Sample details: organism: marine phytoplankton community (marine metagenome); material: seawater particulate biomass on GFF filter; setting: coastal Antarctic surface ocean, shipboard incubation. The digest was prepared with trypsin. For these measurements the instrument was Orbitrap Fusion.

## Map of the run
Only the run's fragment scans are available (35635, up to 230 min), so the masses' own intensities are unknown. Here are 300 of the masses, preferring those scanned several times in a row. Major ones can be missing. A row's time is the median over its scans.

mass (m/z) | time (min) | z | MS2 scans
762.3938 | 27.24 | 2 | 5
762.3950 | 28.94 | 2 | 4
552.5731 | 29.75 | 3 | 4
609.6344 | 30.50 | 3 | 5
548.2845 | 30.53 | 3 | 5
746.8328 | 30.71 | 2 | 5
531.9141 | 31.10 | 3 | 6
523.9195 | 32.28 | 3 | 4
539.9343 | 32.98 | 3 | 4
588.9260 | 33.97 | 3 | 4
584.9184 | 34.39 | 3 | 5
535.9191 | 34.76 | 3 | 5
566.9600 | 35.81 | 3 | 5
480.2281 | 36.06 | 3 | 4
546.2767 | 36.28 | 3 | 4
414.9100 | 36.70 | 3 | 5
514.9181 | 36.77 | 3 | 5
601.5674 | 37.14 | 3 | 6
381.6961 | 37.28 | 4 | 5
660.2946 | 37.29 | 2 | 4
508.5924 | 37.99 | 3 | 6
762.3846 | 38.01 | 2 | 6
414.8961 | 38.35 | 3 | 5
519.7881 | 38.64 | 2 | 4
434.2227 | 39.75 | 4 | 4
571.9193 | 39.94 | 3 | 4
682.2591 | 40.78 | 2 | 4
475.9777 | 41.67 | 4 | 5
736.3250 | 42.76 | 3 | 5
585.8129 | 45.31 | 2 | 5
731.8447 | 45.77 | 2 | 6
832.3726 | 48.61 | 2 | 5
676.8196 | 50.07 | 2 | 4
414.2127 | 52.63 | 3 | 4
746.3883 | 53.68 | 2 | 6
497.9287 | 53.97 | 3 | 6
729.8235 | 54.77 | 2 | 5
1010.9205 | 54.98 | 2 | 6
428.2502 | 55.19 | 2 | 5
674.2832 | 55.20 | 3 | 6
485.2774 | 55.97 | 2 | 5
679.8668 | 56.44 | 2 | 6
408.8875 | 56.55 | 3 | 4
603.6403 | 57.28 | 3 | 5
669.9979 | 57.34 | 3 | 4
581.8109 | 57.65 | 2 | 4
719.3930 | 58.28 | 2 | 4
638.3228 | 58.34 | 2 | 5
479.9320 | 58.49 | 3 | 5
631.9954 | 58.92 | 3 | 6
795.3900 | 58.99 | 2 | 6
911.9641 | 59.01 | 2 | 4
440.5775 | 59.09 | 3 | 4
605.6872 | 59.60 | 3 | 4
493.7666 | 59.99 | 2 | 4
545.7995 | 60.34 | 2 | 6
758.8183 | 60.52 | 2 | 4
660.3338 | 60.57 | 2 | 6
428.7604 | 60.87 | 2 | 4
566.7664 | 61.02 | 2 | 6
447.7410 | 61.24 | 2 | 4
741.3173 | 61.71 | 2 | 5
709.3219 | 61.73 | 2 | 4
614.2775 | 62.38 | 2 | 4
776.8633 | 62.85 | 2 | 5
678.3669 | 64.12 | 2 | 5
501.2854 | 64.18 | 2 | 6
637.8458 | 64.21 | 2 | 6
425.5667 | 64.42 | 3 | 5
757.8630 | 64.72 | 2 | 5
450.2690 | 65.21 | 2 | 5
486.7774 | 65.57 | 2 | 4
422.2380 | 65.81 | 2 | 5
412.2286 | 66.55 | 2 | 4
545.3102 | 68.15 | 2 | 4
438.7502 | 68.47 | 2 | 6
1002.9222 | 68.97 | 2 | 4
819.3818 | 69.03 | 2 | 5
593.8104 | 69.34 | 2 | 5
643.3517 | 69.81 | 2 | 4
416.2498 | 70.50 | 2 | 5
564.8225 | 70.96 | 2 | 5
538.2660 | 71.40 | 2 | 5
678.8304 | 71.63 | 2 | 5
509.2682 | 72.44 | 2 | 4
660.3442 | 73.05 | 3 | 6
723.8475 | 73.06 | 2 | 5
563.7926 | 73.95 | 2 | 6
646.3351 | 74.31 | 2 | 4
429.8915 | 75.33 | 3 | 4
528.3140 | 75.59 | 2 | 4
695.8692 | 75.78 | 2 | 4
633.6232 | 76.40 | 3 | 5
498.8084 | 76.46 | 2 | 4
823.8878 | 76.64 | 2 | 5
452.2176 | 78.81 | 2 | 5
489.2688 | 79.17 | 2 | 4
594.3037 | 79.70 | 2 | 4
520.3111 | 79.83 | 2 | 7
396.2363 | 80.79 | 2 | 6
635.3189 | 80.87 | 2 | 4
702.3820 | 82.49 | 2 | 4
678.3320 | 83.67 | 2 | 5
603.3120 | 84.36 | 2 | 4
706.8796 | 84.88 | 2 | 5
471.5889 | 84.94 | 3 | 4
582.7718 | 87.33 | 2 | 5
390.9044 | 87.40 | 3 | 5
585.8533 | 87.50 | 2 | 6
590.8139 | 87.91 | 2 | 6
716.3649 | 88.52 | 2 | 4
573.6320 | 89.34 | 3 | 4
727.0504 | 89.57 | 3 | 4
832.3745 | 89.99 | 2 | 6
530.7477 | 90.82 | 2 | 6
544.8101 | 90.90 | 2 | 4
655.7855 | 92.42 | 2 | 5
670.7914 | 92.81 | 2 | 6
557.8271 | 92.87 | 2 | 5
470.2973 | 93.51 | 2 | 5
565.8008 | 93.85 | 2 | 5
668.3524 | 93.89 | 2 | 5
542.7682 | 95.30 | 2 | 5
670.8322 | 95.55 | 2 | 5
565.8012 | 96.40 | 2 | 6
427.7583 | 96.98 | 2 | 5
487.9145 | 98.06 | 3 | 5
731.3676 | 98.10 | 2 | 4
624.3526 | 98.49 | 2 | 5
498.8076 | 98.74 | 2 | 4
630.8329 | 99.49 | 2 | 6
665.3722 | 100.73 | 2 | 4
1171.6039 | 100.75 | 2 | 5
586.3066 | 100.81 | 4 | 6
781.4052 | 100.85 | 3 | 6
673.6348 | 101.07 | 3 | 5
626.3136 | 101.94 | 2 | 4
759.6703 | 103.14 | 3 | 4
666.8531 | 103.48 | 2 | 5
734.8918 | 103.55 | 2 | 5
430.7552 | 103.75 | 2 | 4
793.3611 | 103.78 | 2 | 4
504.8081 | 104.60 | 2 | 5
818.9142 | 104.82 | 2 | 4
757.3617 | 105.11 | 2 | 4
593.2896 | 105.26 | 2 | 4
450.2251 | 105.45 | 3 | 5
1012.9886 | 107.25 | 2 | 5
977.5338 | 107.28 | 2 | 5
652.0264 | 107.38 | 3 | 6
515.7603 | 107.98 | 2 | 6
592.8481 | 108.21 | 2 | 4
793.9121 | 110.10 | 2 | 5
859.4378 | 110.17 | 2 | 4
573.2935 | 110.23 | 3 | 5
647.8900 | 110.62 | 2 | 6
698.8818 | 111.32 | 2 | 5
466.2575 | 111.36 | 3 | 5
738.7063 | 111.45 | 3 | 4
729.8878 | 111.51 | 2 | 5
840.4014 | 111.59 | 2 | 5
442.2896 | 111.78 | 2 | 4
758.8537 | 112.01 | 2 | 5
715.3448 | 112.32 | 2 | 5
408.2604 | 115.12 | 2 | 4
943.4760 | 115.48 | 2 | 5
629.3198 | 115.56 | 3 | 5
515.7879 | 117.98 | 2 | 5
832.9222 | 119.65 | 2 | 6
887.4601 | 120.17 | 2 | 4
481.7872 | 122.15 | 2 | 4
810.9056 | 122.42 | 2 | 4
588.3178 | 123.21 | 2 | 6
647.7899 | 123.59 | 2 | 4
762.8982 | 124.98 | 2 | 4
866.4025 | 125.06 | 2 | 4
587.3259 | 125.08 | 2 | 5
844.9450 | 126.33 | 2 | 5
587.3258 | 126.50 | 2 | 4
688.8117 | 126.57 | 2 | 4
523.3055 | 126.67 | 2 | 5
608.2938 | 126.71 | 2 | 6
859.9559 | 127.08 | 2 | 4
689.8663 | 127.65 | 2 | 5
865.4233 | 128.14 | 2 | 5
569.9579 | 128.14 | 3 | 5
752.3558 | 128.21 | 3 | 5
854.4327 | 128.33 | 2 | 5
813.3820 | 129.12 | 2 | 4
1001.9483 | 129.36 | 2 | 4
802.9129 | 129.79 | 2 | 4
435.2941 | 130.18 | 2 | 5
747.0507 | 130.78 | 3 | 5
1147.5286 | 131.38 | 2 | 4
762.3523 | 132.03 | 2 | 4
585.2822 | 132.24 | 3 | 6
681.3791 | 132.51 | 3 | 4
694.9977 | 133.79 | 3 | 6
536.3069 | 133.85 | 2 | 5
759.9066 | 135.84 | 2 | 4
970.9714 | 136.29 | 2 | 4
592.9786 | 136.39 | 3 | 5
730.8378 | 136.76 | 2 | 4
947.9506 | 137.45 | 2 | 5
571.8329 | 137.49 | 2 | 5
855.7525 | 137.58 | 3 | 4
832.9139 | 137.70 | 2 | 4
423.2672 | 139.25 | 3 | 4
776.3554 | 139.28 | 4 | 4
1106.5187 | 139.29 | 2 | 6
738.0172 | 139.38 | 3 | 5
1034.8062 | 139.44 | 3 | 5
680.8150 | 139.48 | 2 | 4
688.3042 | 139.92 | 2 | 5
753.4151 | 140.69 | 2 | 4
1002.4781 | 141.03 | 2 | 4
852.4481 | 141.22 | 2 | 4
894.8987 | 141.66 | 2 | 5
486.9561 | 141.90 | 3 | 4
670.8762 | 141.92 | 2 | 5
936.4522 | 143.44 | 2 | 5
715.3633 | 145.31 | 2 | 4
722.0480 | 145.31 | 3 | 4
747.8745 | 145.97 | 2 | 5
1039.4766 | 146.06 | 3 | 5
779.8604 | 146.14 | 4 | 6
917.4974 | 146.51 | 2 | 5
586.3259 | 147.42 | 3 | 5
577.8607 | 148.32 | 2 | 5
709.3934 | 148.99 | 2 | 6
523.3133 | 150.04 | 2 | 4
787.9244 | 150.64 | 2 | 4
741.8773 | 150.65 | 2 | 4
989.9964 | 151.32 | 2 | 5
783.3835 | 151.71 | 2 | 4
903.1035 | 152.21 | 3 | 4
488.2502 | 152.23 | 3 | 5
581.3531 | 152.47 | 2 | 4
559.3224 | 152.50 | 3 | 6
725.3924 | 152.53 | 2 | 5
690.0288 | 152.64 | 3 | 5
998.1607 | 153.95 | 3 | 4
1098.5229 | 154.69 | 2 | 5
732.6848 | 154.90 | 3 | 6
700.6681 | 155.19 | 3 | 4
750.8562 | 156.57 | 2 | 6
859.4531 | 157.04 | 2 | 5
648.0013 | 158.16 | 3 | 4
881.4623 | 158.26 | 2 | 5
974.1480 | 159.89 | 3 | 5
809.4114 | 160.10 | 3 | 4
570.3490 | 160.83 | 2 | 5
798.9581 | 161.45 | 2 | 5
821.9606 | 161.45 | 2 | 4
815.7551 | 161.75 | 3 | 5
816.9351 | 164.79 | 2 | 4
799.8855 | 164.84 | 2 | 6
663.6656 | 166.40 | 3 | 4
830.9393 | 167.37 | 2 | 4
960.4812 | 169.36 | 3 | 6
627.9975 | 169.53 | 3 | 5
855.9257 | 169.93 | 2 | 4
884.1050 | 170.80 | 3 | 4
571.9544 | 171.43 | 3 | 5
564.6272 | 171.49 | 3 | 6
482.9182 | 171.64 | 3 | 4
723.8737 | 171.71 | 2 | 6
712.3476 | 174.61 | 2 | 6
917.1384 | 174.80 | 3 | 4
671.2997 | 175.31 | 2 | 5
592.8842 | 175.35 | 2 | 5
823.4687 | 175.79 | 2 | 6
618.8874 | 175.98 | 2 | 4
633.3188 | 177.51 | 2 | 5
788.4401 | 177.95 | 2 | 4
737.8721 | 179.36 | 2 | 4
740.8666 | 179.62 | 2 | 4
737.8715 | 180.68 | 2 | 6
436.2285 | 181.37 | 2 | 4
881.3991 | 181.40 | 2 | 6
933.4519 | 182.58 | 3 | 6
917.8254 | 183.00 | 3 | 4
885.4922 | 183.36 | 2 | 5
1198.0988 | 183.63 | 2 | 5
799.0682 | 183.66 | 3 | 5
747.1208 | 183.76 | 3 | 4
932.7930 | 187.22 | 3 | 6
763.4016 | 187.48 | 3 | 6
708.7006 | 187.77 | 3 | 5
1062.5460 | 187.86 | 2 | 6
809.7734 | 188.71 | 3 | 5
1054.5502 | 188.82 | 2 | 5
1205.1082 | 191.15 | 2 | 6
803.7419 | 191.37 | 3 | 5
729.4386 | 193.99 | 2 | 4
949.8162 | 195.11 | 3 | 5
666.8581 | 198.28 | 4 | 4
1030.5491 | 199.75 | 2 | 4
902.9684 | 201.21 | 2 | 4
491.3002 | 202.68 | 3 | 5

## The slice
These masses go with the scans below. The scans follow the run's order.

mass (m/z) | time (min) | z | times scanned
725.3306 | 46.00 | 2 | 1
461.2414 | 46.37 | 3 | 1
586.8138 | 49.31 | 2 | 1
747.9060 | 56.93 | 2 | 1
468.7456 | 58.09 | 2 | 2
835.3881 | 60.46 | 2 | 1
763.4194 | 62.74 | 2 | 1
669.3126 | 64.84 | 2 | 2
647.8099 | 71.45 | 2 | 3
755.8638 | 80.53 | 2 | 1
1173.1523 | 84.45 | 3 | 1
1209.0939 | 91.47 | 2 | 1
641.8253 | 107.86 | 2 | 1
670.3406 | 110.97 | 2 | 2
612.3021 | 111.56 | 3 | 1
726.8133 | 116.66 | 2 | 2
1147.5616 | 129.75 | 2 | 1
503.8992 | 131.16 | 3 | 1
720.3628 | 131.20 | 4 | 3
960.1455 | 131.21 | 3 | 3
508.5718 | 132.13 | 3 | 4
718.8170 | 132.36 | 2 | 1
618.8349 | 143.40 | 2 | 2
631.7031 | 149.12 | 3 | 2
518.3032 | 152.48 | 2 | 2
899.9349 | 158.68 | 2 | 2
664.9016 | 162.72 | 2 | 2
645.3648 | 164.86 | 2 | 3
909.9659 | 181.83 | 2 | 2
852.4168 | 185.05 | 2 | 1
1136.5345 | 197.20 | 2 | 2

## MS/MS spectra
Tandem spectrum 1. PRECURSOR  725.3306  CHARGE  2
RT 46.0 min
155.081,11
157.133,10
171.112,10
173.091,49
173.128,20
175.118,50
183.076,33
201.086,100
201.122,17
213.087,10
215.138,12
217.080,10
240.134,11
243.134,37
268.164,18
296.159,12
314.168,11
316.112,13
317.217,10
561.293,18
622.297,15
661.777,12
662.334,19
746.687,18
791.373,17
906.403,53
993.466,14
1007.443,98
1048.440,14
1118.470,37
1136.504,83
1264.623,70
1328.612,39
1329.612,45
First choice: unassigned

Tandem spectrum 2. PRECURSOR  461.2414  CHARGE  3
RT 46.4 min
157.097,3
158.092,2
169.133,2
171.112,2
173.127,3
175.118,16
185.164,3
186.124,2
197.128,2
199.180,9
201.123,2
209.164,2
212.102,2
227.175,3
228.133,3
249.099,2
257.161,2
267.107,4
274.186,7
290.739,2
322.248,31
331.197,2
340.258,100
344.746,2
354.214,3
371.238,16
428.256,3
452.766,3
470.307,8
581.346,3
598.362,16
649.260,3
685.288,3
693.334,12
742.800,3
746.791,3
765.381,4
First choice: EHSETTVQVPVR
Reliability: 0.99
Also possible: none
Explained peaks:
- 158.092: y1-NH3
- 175.118: y1
- 186.124: y3++
- 249.099: b2-H2O
- 257.161: y2-NH3
- 267.107: b2
- 274.186: y2
- 354.214: y3-NH3
- 371.238: y3
- 470.307: y4
- 581.346: y5-NH3
- 598.362: y5

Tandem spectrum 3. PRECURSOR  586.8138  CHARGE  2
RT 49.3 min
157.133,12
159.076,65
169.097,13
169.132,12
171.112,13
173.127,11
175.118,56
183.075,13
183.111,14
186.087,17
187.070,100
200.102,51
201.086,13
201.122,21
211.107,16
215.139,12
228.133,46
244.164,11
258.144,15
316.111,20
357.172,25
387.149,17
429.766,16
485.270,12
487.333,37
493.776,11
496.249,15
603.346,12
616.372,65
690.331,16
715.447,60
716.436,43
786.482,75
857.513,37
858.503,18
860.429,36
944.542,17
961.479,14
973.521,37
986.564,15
First choice: unidentified

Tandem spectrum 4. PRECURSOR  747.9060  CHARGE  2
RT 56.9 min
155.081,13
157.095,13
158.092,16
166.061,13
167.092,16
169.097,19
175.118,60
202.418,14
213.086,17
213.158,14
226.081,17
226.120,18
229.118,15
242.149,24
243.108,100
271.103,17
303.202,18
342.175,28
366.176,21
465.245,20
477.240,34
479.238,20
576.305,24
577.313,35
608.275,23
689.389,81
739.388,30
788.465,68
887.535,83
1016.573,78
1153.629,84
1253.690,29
First choice: NQVHEVVLVGGSTR
Reliability: 0.99
Also possible: none
Explained peaks:
- 157.095: internal VG
- 158.092: y1-NH3
- 175.118: y1
- 213.158: internal VL
- 226.081: b2-NH3
- 229.118: internal EV
- 243.108: b2
- 342.175: b3
- 366.176: internal VHE
- 465.245: internal VHEV
- 477.240: y5
- 479.238: b4
- 576.305: y6
- 577.313: y11++
- 608.275: b5
- 689.389: y7
- 739.388: parent-NH3++
- 788.465: y8
- 887.535: y9
- 1016.573: y10
- 1153.629: y11

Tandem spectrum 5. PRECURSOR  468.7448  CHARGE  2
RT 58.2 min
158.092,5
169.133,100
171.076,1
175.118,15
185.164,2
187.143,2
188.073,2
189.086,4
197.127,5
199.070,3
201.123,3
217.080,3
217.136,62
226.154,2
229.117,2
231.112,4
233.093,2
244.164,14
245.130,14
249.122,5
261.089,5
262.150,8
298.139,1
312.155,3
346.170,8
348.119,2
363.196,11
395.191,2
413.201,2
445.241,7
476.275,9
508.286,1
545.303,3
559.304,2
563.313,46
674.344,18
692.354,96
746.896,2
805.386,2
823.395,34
First choice: LMESLTSR
Reliability: 0.99
Also possible: none
Explained peaks:
- 158.092: y1-NH3
- 171.076: internal TS-H2O
- 175.118: y1
- 189.086: internal TS
- 199.070: internal ES-H2O
- 201.123: internal SL
- 217.080: internal ES
- 217.136: a2
- 233.093: internal ME-CO
- 245.130: b2
- 261.089: internal ME
- 262.150: y2
- 346.170: y3-NH3
- 348.119: internal MES
- 363.196: y3
- 476.275: y4
- 545.303: y5-H2O
- 563.313: y5
- 674.344: y6-H2O
- 692.354: y6
- 805.386: y7-H2O
- 823.395: y7

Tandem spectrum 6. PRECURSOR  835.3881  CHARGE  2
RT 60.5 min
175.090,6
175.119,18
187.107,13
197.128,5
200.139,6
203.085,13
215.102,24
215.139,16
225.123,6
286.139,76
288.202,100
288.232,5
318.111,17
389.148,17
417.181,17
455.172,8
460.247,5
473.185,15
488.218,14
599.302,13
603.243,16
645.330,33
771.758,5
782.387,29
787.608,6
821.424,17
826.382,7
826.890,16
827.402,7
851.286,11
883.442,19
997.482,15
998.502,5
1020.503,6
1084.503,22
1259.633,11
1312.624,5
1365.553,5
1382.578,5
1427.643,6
First choice: ELDDLSNTHGQGDLR
Reliability: 0.99
Also possible: none
Explained peaks:
- 175.119: y1
- 215.139: a2
- 225.123: b2-H2O
- 286.139: internal GDL
- 288.202: y2
- 455.172: b4-H2O
- 460.247: y4
- 473.185: b4
- 599.302: y11++
- 645.330: y6
- 782.387: y7
- 826.382: parent-H2O++
- 826.890: parent-NH3++
- 883.442: y8
- 997.482: y9
- 1084.503: y10
- 1312.624: y12
- 1365.553: b13-NH3
- 1382.578: b13
- 1427.643: y13

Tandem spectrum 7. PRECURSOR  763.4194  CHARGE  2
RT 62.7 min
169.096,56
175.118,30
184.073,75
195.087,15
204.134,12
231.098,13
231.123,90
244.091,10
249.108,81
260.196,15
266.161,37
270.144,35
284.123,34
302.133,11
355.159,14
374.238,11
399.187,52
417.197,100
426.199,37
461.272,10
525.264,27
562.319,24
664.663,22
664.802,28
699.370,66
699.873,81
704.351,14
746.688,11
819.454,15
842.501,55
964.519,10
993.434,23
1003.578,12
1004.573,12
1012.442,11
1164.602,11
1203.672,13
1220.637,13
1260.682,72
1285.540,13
First choice: KHGEAALSGITSNIK
Reliability: 0.99
Also possible: none
Explained peaks:
- 260.196: y2
- 266.161: b2
- 374.238: y3
- 461.272: y4
- 562.319: y5
- 699.370: y14++
- 699.873: y14++ iso1
- 819.454: y8
- 964.519: b10
- 1003.578: y10
- 1004.573: y10 iso1
- 1260.682: y13

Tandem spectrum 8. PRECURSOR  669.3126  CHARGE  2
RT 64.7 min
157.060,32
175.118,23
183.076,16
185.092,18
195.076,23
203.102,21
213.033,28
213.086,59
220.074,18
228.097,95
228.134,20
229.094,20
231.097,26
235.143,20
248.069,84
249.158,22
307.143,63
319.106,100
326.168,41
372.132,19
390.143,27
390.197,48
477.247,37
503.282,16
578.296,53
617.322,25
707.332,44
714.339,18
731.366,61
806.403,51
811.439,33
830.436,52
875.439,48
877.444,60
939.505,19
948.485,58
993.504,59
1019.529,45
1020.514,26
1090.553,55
First choice: no reliable match

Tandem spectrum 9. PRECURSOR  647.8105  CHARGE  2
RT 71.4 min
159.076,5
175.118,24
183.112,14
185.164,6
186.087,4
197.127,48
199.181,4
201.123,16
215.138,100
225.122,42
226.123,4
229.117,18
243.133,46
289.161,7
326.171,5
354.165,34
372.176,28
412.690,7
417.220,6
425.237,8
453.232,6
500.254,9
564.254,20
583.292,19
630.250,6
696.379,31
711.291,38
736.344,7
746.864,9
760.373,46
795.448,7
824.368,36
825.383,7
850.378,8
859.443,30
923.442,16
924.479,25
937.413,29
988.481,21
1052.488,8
First choice: ELEVLM(ox)M(ox)QNR
Reliability: 0.99
Also possible: none
Explained peaks:
- 175.118: y1
- 201.123: internal EV-CO
- 215.138: a2
- 225.122: b2-H2O
- 229.117: internal EV
- 243.133: b2
- 289.161: y2
- 354.165: b3-H2O
- 372.176: b3
- 412.690: y6++
- 417.220: y3
- 453.232: b4-H2O
- 500.254: y4-CH4SO
- 564.254: y4
- 583.292: y9++
- 711.291: y5
- 760.373: y6-CH4SO
- 824.368: y6
- 859.443: y7-CH4SO
- 923.442: y7
- 988.481: y8-CH4SO
- 1052.488: y8

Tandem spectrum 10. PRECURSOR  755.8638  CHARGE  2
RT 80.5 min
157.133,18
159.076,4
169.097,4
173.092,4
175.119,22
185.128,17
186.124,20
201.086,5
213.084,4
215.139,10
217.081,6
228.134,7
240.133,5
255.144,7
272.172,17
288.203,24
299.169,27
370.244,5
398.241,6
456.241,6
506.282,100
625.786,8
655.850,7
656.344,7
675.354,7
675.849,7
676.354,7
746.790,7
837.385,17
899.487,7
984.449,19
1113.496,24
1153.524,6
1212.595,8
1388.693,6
First choice: ALNVEFTDDPHPR
Reliability: 0.99
Also possible: none
Explained peaks:
- 157.133: a2
- 175.119: y1
- 185.128: b2
- 217.081: internal TD
- 228.134: internal LN
- 255.144: y2-NH3
- 272.172: y2
- 299.169: b3
- 370.244: a4
- 398.241: b4
- 456.241: internal LNVE
- 506.282: y4
- 656.344: b6-H2O
- 837.385: y7
- 984.449: y8
- 1113.496: y9

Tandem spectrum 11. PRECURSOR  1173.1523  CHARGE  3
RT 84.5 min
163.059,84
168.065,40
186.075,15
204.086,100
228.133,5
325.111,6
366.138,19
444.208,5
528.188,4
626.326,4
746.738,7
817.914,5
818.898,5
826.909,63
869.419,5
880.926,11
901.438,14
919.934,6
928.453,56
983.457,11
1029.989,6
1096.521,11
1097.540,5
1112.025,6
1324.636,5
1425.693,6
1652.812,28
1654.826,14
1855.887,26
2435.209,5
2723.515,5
First choice: N(HexNAc2Hex9)LTDIINNEHENVK
Reliability: 0.90
Also possible: none
Explained peaks:
- 168.065: oxonium HexNAc-2H2O
- 186.075: oxonium HexNAc-H2O
- 204.086: oxonium HexNAc
- 228.133: b2
- 366.138: oxonium HexHexNAc
- 444.208: b4
- 528.188: oxonium Hex2HexNAc
- 626.326: y5
- 826.909: Y0++
- 869.419: y7
- 928.453: Y1++
- 983.457: y8
- 1029.989: Y2++
- 1096.521: y9
- 1324.636: y11
- 1425.693: y12
- 1652.812: Y0
- 1855.887: Y1

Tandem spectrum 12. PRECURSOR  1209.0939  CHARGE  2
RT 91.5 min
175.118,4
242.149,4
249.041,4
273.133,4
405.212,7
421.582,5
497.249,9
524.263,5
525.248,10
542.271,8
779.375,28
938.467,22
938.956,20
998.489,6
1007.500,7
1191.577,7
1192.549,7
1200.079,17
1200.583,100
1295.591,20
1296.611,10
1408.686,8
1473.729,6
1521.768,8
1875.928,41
First choice: QLYHPEQLISGKEDAANNYAR
Reliability: 0.45
Also possible: QLYHPEQIISGKEDAANNYAR, 0.45
These differ only by I and L, which have the same mass.
Explained peaks, taking the likeliest candidate:
- 175.118: y1
- 242.149: b2
- 405.212: b3
- 524.263: b4-H2O
- 525.248: b4-NH3
- 542.271: b4
- 779.375: y7
- 938.467: y17++
- 938.956: b17-H2O++
- 998.489: y18-NH3++
- 1200.079: parent-H2O++
- 1200.583: parent-NH3++
- 1295.591: y12
- 1408.686: y13
- 1521.768: y14
- 1875.928: y17

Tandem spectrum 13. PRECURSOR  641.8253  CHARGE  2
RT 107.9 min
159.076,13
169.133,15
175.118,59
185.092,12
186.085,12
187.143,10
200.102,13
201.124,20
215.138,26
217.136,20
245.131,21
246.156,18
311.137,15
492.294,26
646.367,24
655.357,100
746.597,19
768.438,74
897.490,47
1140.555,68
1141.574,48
First choice: AAGGEELYFVAR
Reliability: 0.99
Also possible: none
Explained peaks:
- 175.118: y1
- 186.085: internal AGG
- 200.102: b3
- 246.156: y2
- 311.137: internal YF
- 492.294: y4
- 655.357: y5
- 768.438: y6
- 897.490: y7
- 1140.555: y10

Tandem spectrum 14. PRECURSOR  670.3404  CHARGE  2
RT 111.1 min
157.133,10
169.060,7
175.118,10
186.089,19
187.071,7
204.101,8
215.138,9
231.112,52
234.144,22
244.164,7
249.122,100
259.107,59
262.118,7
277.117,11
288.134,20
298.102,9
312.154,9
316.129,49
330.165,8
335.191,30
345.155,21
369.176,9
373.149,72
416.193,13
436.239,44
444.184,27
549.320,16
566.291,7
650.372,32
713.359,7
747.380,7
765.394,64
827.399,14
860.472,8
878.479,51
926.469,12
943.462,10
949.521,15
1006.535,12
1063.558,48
First choice: EFGGALDTLTTSK
Reliability: 0.99
Also possible: none
Explained peaks:
- 215.138: internal TL
- 234.144: y2
- 249.122: a2
- 259.107: b2-H2O
- 262.118: internal FGG
- 277.117: b2
- 312.154: internal LDT-H2O
- 316.129: b3-H2O
- 330.165: internal LDT
- 335.191: y3
- 373.149: b4-H2O
- 436.239: y4
- 444.184: b5-H2O
- 549.320: y5
- 650.372: y6
- 747.380: y7-H2O
- 765.394: y7
- 860.472: y8-H2O
- 878.479: y8
- 949.521: y9
- 1006.535: y10
- 1063.558: y11

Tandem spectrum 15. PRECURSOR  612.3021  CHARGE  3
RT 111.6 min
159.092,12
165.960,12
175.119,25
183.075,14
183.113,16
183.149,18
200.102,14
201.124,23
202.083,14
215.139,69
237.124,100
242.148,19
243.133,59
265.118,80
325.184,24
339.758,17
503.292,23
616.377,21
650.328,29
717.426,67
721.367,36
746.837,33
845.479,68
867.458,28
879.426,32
First choice: no reliable match

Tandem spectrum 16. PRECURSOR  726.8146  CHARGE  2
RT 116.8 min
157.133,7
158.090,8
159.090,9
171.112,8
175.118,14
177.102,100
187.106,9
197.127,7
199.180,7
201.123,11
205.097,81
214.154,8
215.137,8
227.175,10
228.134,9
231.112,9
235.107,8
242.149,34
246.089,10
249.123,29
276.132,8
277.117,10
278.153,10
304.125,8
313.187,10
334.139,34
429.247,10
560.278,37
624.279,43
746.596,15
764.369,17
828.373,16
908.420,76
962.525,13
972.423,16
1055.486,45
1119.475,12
First choice: GFEFGSGFGGTSM(ox)R
Reliability: 0.90
Also possible: none
Explained peaks:
- 158.090: y1-NH3
- 175.118: y1
- 177.102: a2
- 205.097: b2
- 249.123: internal FE-CO
- 277.117: internal FE
- 334.139: b3
- 560.278: y6-CH4SO
- 624.279: y6
- 764.369: y8-CH4SO
- 828.373: y8
- 908.420: y10-CH4SO
- 972.423: y10
- 1055.486: y11-CH4SO
- 1119.475: y11

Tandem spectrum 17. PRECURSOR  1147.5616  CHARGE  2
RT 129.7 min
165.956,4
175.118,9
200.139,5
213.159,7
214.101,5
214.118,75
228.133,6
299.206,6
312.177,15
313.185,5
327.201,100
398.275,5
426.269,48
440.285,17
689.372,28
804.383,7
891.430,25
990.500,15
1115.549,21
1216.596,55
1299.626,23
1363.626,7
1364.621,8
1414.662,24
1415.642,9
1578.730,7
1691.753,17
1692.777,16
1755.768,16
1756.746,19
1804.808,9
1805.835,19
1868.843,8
First choice: VNIVINYDM(ox)PEVSDTYLHR
Reliability: 0.99
Also possible: none
Explained peaks:
- 175.118: y1
- 200.139: internal NI-CO
- 213.159: internal IV
- 214.118: b2
- 228.133: internal NI
- 299.206: a3
- 312.177: y2
- 327.201: b3
- 398.275: a4
- 426.269: b4
- 440.285: internal NIVI
- 689.372: y5
- 891.430: y7
- 990.500: y8
- 1216.596: y10
- 1299.626: y11-CH4SO
- 1363.626: y11
- 1364.621: y11 iso1
- 1414.662: y12-CH4SO
- 1691.753: y14-CH4SO
- 1755.768: y14
- 1868.843: y15

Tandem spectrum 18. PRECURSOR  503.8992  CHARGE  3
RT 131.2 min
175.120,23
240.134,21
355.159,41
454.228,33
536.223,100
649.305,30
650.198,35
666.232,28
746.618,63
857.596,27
First choice: DPAAVMFEINSC(cam)R
Reliability: 0.90
Also possible: none
Explained peaks:
- 175.120: y1
- 240.134: internal PAA
- 355.159: b4
- 454.228: b5
- 536.223: y4
- 649.305: y5

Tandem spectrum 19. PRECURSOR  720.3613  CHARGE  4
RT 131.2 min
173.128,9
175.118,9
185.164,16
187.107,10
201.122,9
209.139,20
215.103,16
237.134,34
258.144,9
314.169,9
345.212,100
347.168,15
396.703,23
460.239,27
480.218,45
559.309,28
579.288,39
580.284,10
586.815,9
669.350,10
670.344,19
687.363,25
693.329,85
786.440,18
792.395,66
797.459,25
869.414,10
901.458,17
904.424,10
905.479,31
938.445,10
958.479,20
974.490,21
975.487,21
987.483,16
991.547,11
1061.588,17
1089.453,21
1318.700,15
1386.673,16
First choice: HVENVNVLVSTYHDEALGDVQVDPTK
Reliability: 0.99
Also possible: none
Explained peaks:
- 187.107: internal VS
- 209.139: a2
- 215.103: internal DV
- 237.134: b2
- 314.169: internal EAL
- 345.212: y3
- 347.168: b6++
- 396.703: b7++
- 460.239: y4
- 480.218: b4
- 559.309: y5
- 579.288: b5
- 669.350: y6-H2O
- 670.344: y6-NH3
- 687.363: y6
- 693.329: b6
- 786.440: y7
- 792.395: b7
- 901.458: y8
- 904.424: b16++
- 905.479: b8
- 958.479: y9
- 987.483: y18++
- 1386.673: y13

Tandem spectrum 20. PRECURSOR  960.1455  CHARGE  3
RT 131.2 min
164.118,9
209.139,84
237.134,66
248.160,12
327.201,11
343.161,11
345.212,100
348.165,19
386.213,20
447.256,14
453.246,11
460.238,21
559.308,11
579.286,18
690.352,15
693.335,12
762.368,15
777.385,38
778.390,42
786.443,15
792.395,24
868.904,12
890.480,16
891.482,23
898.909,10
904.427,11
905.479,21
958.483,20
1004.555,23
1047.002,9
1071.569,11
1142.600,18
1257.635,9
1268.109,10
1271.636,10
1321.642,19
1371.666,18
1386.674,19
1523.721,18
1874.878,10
Same neutral mass as scan 19, in a different charge state and at about the same time. The peaks in common include that scan's b8, b16++, y3, y4, y5, y7, y9 and y13.
First choice: HVENVNVLVSTYHDEALGDVQVDPTK
Reliability: 0.99
Also possible: none
Explained peaks:
- 209.139: a2
- 237.134: b2
- 248.160: y2
- 327.201: y3-H2O
- 343.161: internal VEN
- 345.212: y3
- 348.165: b3-H2O
- 453.246: b8++
- 460.238: y4
- 559.308: y5
- 579.286: b5
- 693.335: b6
- 762.368: y14++
- 786.443: y7
- 792.395: b7
- 868.904: b15++
- 904.427: b16++
- 905.479: b8
- 958.483: y9
- 1004.555: b9
- 1047.002: b19++
- 1071.569: y10
- 1142.600: y11
- 1271.636: y12
- 1321.642: y24++
- 1386.674: y13
- 1523.721: y14
- 1874.878: y17

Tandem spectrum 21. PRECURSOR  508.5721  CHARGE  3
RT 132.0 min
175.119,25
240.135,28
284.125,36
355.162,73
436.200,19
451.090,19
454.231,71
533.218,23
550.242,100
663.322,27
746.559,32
Relative to scan 18, the neutral mass is about 14.02 Da heavier. The peaks in common include that scan's b4, b5 and y1. Shifted by that mass: scan 18's y4 to 550.242, y5 to 663.322.
First choice: DPAAVMFEINSC(pam)R
Reliability: 0.75
Also possible: none
Explained peaks:
- 175.119: y1
- 240.135: internal PAA
- 284.125: b3
- 355.162: b4
- 436.200: y3
- 454.231: b5
- 533.218: y4-NH3
- 550.242: y4
- 663.322: y5

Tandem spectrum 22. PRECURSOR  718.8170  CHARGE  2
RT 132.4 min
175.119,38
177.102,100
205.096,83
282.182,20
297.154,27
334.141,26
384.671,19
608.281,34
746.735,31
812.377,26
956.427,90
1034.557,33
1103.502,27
Compared with scan 16, this peptide measures about 16.00 Da lighter. Recurring here: that scan's b2, b3 and y1. Moved by the same mass: scan 16's y6 to 608.281, y8 to 812.377, y10 to 956.427, y11 to 1103.502.
First choice: GFEFGSGFGGTSMR
Reliability: 0.90
Also possible: none
Explained peaks:
- 175.119: y1
- 177.102: a2
- 205.096: b2
- 334.141: b3
- 608.281: y6
- 812.377: y8
- 956.427: y10
- 1103.502: y11

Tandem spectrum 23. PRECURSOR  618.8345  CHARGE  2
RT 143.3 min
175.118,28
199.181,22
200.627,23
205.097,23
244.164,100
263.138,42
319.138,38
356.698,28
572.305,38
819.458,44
First choice: FGNVTDVFLPK
Reliability: 0.85
Also possible: none
Explained peaks:
- 205.097: b2
- 244.164: y2
- 319.138: b3
- 819.458: y7

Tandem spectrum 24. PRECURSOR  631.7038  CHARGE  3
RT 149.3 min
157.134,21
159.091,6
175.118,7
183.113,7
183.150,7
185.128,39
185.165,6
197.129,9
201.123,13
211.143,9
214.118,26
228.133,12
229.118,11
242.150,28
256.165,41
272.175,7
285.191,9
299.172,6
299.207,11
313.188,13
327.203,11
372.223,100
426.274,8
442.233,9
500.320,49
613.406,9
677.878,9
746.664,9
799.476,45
First choice: IAAAVLGGVDNIWVK(me)PGAK
Reliability: 0.25
Also possible: IAAAVLGGVD(me)NIWVKPGAK, 0.05
The doubt is over which residue is modified.
Explained peaks, taking the likeliest candidate:
- 157.134: a2
- 159.091: W immonium
- 185.128: b2
- 201.123: y2-NH3
- 214.118: internal AAA
- 228.133: internal NI
- 242.150: internal AAV
- 256.165: b3
- 299.207: a4
- 313.188: internal AAAV
- 327.203: b4
- 372.223: y4
- 426.274: b5
- 442.233: internal VDNI
- 613.406: y6
- 677.878: y13++
- 799.476: y7

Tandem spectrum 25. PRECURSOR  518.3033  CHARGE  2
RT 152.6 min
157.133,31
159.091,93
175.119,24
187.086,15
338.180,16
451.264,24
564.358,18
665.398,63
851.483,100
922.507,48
First choice: IAWTLLYR
Reliability: 0.99
Also possible: none
Explained peaks:
- 157.133: a2
- 159.091: W immonium
- 175.119: y1
- 338.180: y2
- 451.264: y3
- 564.358: y4
- 665.398: y5
- 851.483: y6
- 922.507: y7

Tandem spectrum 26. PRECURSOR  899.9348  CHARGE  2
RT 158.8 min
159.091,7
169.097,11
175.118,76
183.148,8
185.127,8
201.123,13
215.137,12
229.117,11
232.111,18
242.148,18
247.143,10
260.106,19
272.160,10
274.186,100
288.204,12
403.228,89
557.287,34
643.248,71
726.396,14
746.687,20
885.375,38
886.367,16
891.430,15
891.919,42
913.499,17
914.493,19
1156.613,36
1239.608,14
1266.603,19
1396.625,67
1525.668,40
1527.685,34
First choice: C(cam)VFVDLEPTVVDEVR with a sodium ion in place of a proton (+21.982 Da); the site is not settled
Reliability: 0.40
Also possible: none
Explained peaks:
- 175.118: y1
- 201.123: internal TV
- 229.117: internal EV
- 232.111: a2
- 247.143: internal VF
- 260.106: b2
- 274.186: y2
- 403.228: y3
- 643.248: b5
- 885.375: b7
- 891.430: parent-NH3++
- 914.493: y8
- 1156.613: y10
- 1396.625: b12
- 1525.668: b13

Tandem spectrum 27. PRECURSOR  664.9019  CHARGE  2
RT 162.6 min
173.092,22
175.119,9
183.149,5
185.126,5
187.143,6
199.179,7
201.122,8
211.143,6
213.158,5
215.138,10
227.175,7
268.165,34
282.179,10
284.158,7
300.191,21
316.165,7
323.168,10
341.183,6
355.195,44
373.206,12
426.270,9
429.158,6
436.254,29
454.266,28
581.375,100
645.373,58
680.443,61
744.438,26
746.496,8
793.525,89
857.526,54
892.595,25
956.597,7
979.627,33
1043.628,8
First choice: ATLSVIVPILM(ox)R
Reliability: 0.99
Also possible: none
Explained peaks:
- 173.092: b2
- 175.119: y1
- 268.165: b3-H2O
- 282.179: internal LSV-H2O
- 300.191: internal LSV
- 355.195: b4-H2O
- 373.206: b4
- 454.266: b5-H2O
- 581.375: y5-CH4SO
- 645.373: y5
- 680.443: y6-CH4SO
- 744.438: y6
- 793.525: y7-CH4SO
- 857.526: y7
- 892.595: y8-CH4SO
- 956.597: y8
- 979.627: y9-CH4SO
- 1043.628: y9

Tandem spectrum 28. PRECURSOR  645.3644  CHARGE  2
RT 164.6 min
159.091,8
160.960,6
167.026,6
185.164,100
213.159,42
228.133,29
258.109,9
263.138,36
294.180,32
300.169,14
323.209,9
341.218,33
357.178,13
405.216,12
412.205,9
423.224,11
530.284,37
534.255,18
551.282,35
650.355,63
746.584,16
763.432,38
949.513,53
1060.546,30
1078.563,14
First choice: IVQWLVQEFK
Reliability: 0.99
Also possible: none
Explained peaks:
- 159.091: W immonium
- 185.164: a2
- 213.159: b2
- 228.133: internal VQ
- 258.109: internal QE
- 294.180: y2
- 300.169: internal WL
- 323.209: b3-H2O
- 341.218: b3
- 357.178: internal VQE
- 405.216: y3-H2O
- 423.224: y3
- 530.284: y8-H2O++
- 534.255: y4-NH3
- 551.282: y4
- 650.355: y5
- 763.432: y6
- 949.513: y7
- 1060.546: y8-NH3

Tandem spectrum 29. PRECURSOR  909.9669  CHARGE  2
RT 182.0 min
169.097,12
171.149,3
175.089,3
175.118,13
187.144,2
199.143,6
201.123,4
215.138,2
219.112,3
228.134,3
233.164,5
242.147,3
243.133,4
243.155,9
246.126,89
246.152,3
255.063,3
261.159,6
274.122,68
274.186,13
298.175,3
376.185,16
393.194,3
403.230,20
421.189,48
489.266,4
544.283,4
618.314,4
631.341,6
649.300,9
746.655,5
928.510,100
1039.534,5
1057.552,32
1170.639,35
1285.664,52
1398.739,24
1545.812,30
First choice: no peptide assigned

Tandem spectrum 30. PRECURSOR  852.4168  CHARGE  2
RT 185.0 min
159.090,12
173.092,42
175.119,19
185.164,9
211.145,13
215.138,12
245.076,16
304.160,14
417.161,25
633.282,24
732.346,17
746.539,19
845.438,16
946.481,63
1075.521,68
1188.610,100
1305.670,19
First choice: TAEDVLETLVEAEER
Reliability: 0.99
Also possible: none
Explained peaks:
- 173.092: b2
- 175.119: y1
- 215.138: internal TL
- 245.076: internal ED
- 304.160: y2
- 417.161: b4
- 633.282: y5
- 732.346: y6
- 845.438: y7
- 946.481: y8
- 1075.521: y9
- 1188.610: y10

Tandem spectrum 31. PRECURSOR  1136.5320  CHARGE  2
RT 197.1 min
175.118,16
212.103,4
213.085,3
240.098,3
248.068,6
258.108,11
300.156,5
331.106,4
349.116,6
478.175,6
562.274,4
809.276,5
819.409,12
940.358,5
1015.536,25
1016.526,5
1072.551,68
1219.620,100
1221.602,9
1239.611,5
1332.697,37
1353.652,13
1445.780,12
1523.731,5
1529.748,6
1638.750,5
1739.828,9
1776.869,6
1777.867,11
First choice: SC(cam)TFSDELIFGPVGSLSGGWR
Reliability: 0.90
Also possible: none
Explained peaks:
- 175.118: y1
- 248.068: b2
- 331.106: b3-H2O
- 349.116: b3
- 478.175: b4-H2O
- 562.274: y5
- 809.276: b7-H2O
- 819.409: y8
- 940.358: b8
- 1015.536: y10
- 1072.551: y11
- 1219.620: y12
- 1332.697: y13
- 1445.780: y14
- 1776.869: y17
- 1777.867: y17 iso1

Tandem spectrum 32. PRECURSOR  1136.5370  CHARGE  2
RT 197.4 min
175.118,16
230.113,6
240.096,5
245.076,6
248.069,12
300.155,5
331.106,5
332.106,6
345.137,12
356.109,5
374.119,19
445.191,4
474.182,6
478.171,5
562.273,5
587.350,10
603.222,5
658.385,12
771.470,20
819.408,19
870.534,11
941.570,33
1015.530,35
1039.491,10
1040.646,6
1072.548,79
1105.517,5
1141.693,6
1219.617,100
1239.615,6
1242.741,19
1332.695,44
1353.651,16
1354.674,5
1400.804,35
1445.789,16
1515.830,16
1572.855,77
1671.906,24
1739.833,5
The same precursor as scan 31 and at about the same time. Shared peaks include scan 31's y1, y5, y8, y10, y11, y12, y13 and y14.
First choice: SC(cam)TFSDELIFGPVGSLSGGWR
Reliability: 0.90
Also possible: none
Explained peaks:
- 175.118: y1
- 245.076: internal DE
- 248.069: b2
- 331.106: b3-H2O
- 332.106: internal SDE
- 445.191: internal SDEL
- 478.171: b4-H2O
- 562.273: y5
- 819.408: y8
- 1015.530: y10
- 1072.548: y11
- 1219.617: y12
- 1332.695: y13
- 1445.789: y14

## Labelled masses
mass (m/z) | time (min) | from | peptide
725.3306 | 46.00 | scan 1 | unassigned
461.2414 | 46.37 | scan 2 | EHSETTVQVPVR
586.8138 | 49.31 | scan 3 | unassigned
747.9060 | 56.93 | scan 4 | NQVHEVVLVGGSTR
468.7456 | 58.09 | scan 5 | LMESLTSR
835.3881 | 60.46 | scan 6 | ELDDLSNTHGQGDLR
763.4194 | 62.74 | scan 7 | KHGEAALSGITSNIK
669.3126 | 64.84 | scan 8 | unassigned
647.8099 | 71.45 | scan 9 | ELEVLM(ox)M(ox)QNR
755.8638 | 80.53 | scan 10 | ALNVEFTDDPHPR
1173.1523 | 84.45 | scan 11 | N(HexNAc2Hex9)LTDIINNEHENVK
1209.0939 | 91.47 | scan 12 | QLYHPEQLISGKEDAANNYAR (I or L uncertain)
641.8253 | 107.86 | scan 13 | AAGGEELYFVAR
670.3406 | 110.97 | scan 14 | EFGGALDTLTTSK
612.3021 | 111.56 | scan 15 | unassigned
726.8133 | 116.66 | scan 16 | GFEFGSGFGGTSM(ox)R
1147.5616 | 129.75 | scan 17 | VNIVINYDM(ox)PEVSDTYLHR
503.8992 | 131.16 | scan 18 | DPAAVMFEINSC(cam)R
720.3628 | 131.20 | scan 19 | HVENVNVLVSTYHDEALGDVQVDPTK
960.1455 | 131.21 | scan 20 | HVENVNVLVSTYHDEALGDVQVDPTK
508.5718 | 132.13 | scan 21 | DPAAVMFEINSC(pam)R (uncertain)
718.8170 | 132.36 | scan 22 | GFEFGSGFGGTSMR
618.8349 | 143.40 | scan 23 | FGNVTDVFLPK
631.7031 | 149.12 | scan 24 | IAAAVLGGVDNIWVK(me)PGAK (only a guess)
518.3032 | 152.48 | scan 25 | IAWTLLYR
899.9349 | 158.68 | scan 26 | C(cam)VFVDLEPTVVDEVR with a sodium ion in place of a proton (+21.982 Da) (unlocalised) (only a guess)
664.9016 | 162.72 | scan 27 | ATLSVIVPILM(ox)R
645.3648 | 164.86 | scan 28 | IVQWLVQEFK
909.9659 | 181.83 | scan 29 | unassigned
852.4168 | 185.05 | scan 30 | TAEDVLETLVEAEER
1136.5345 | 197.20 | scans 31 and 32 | SC(cam)TFSDELIFGPVGSLSGGWR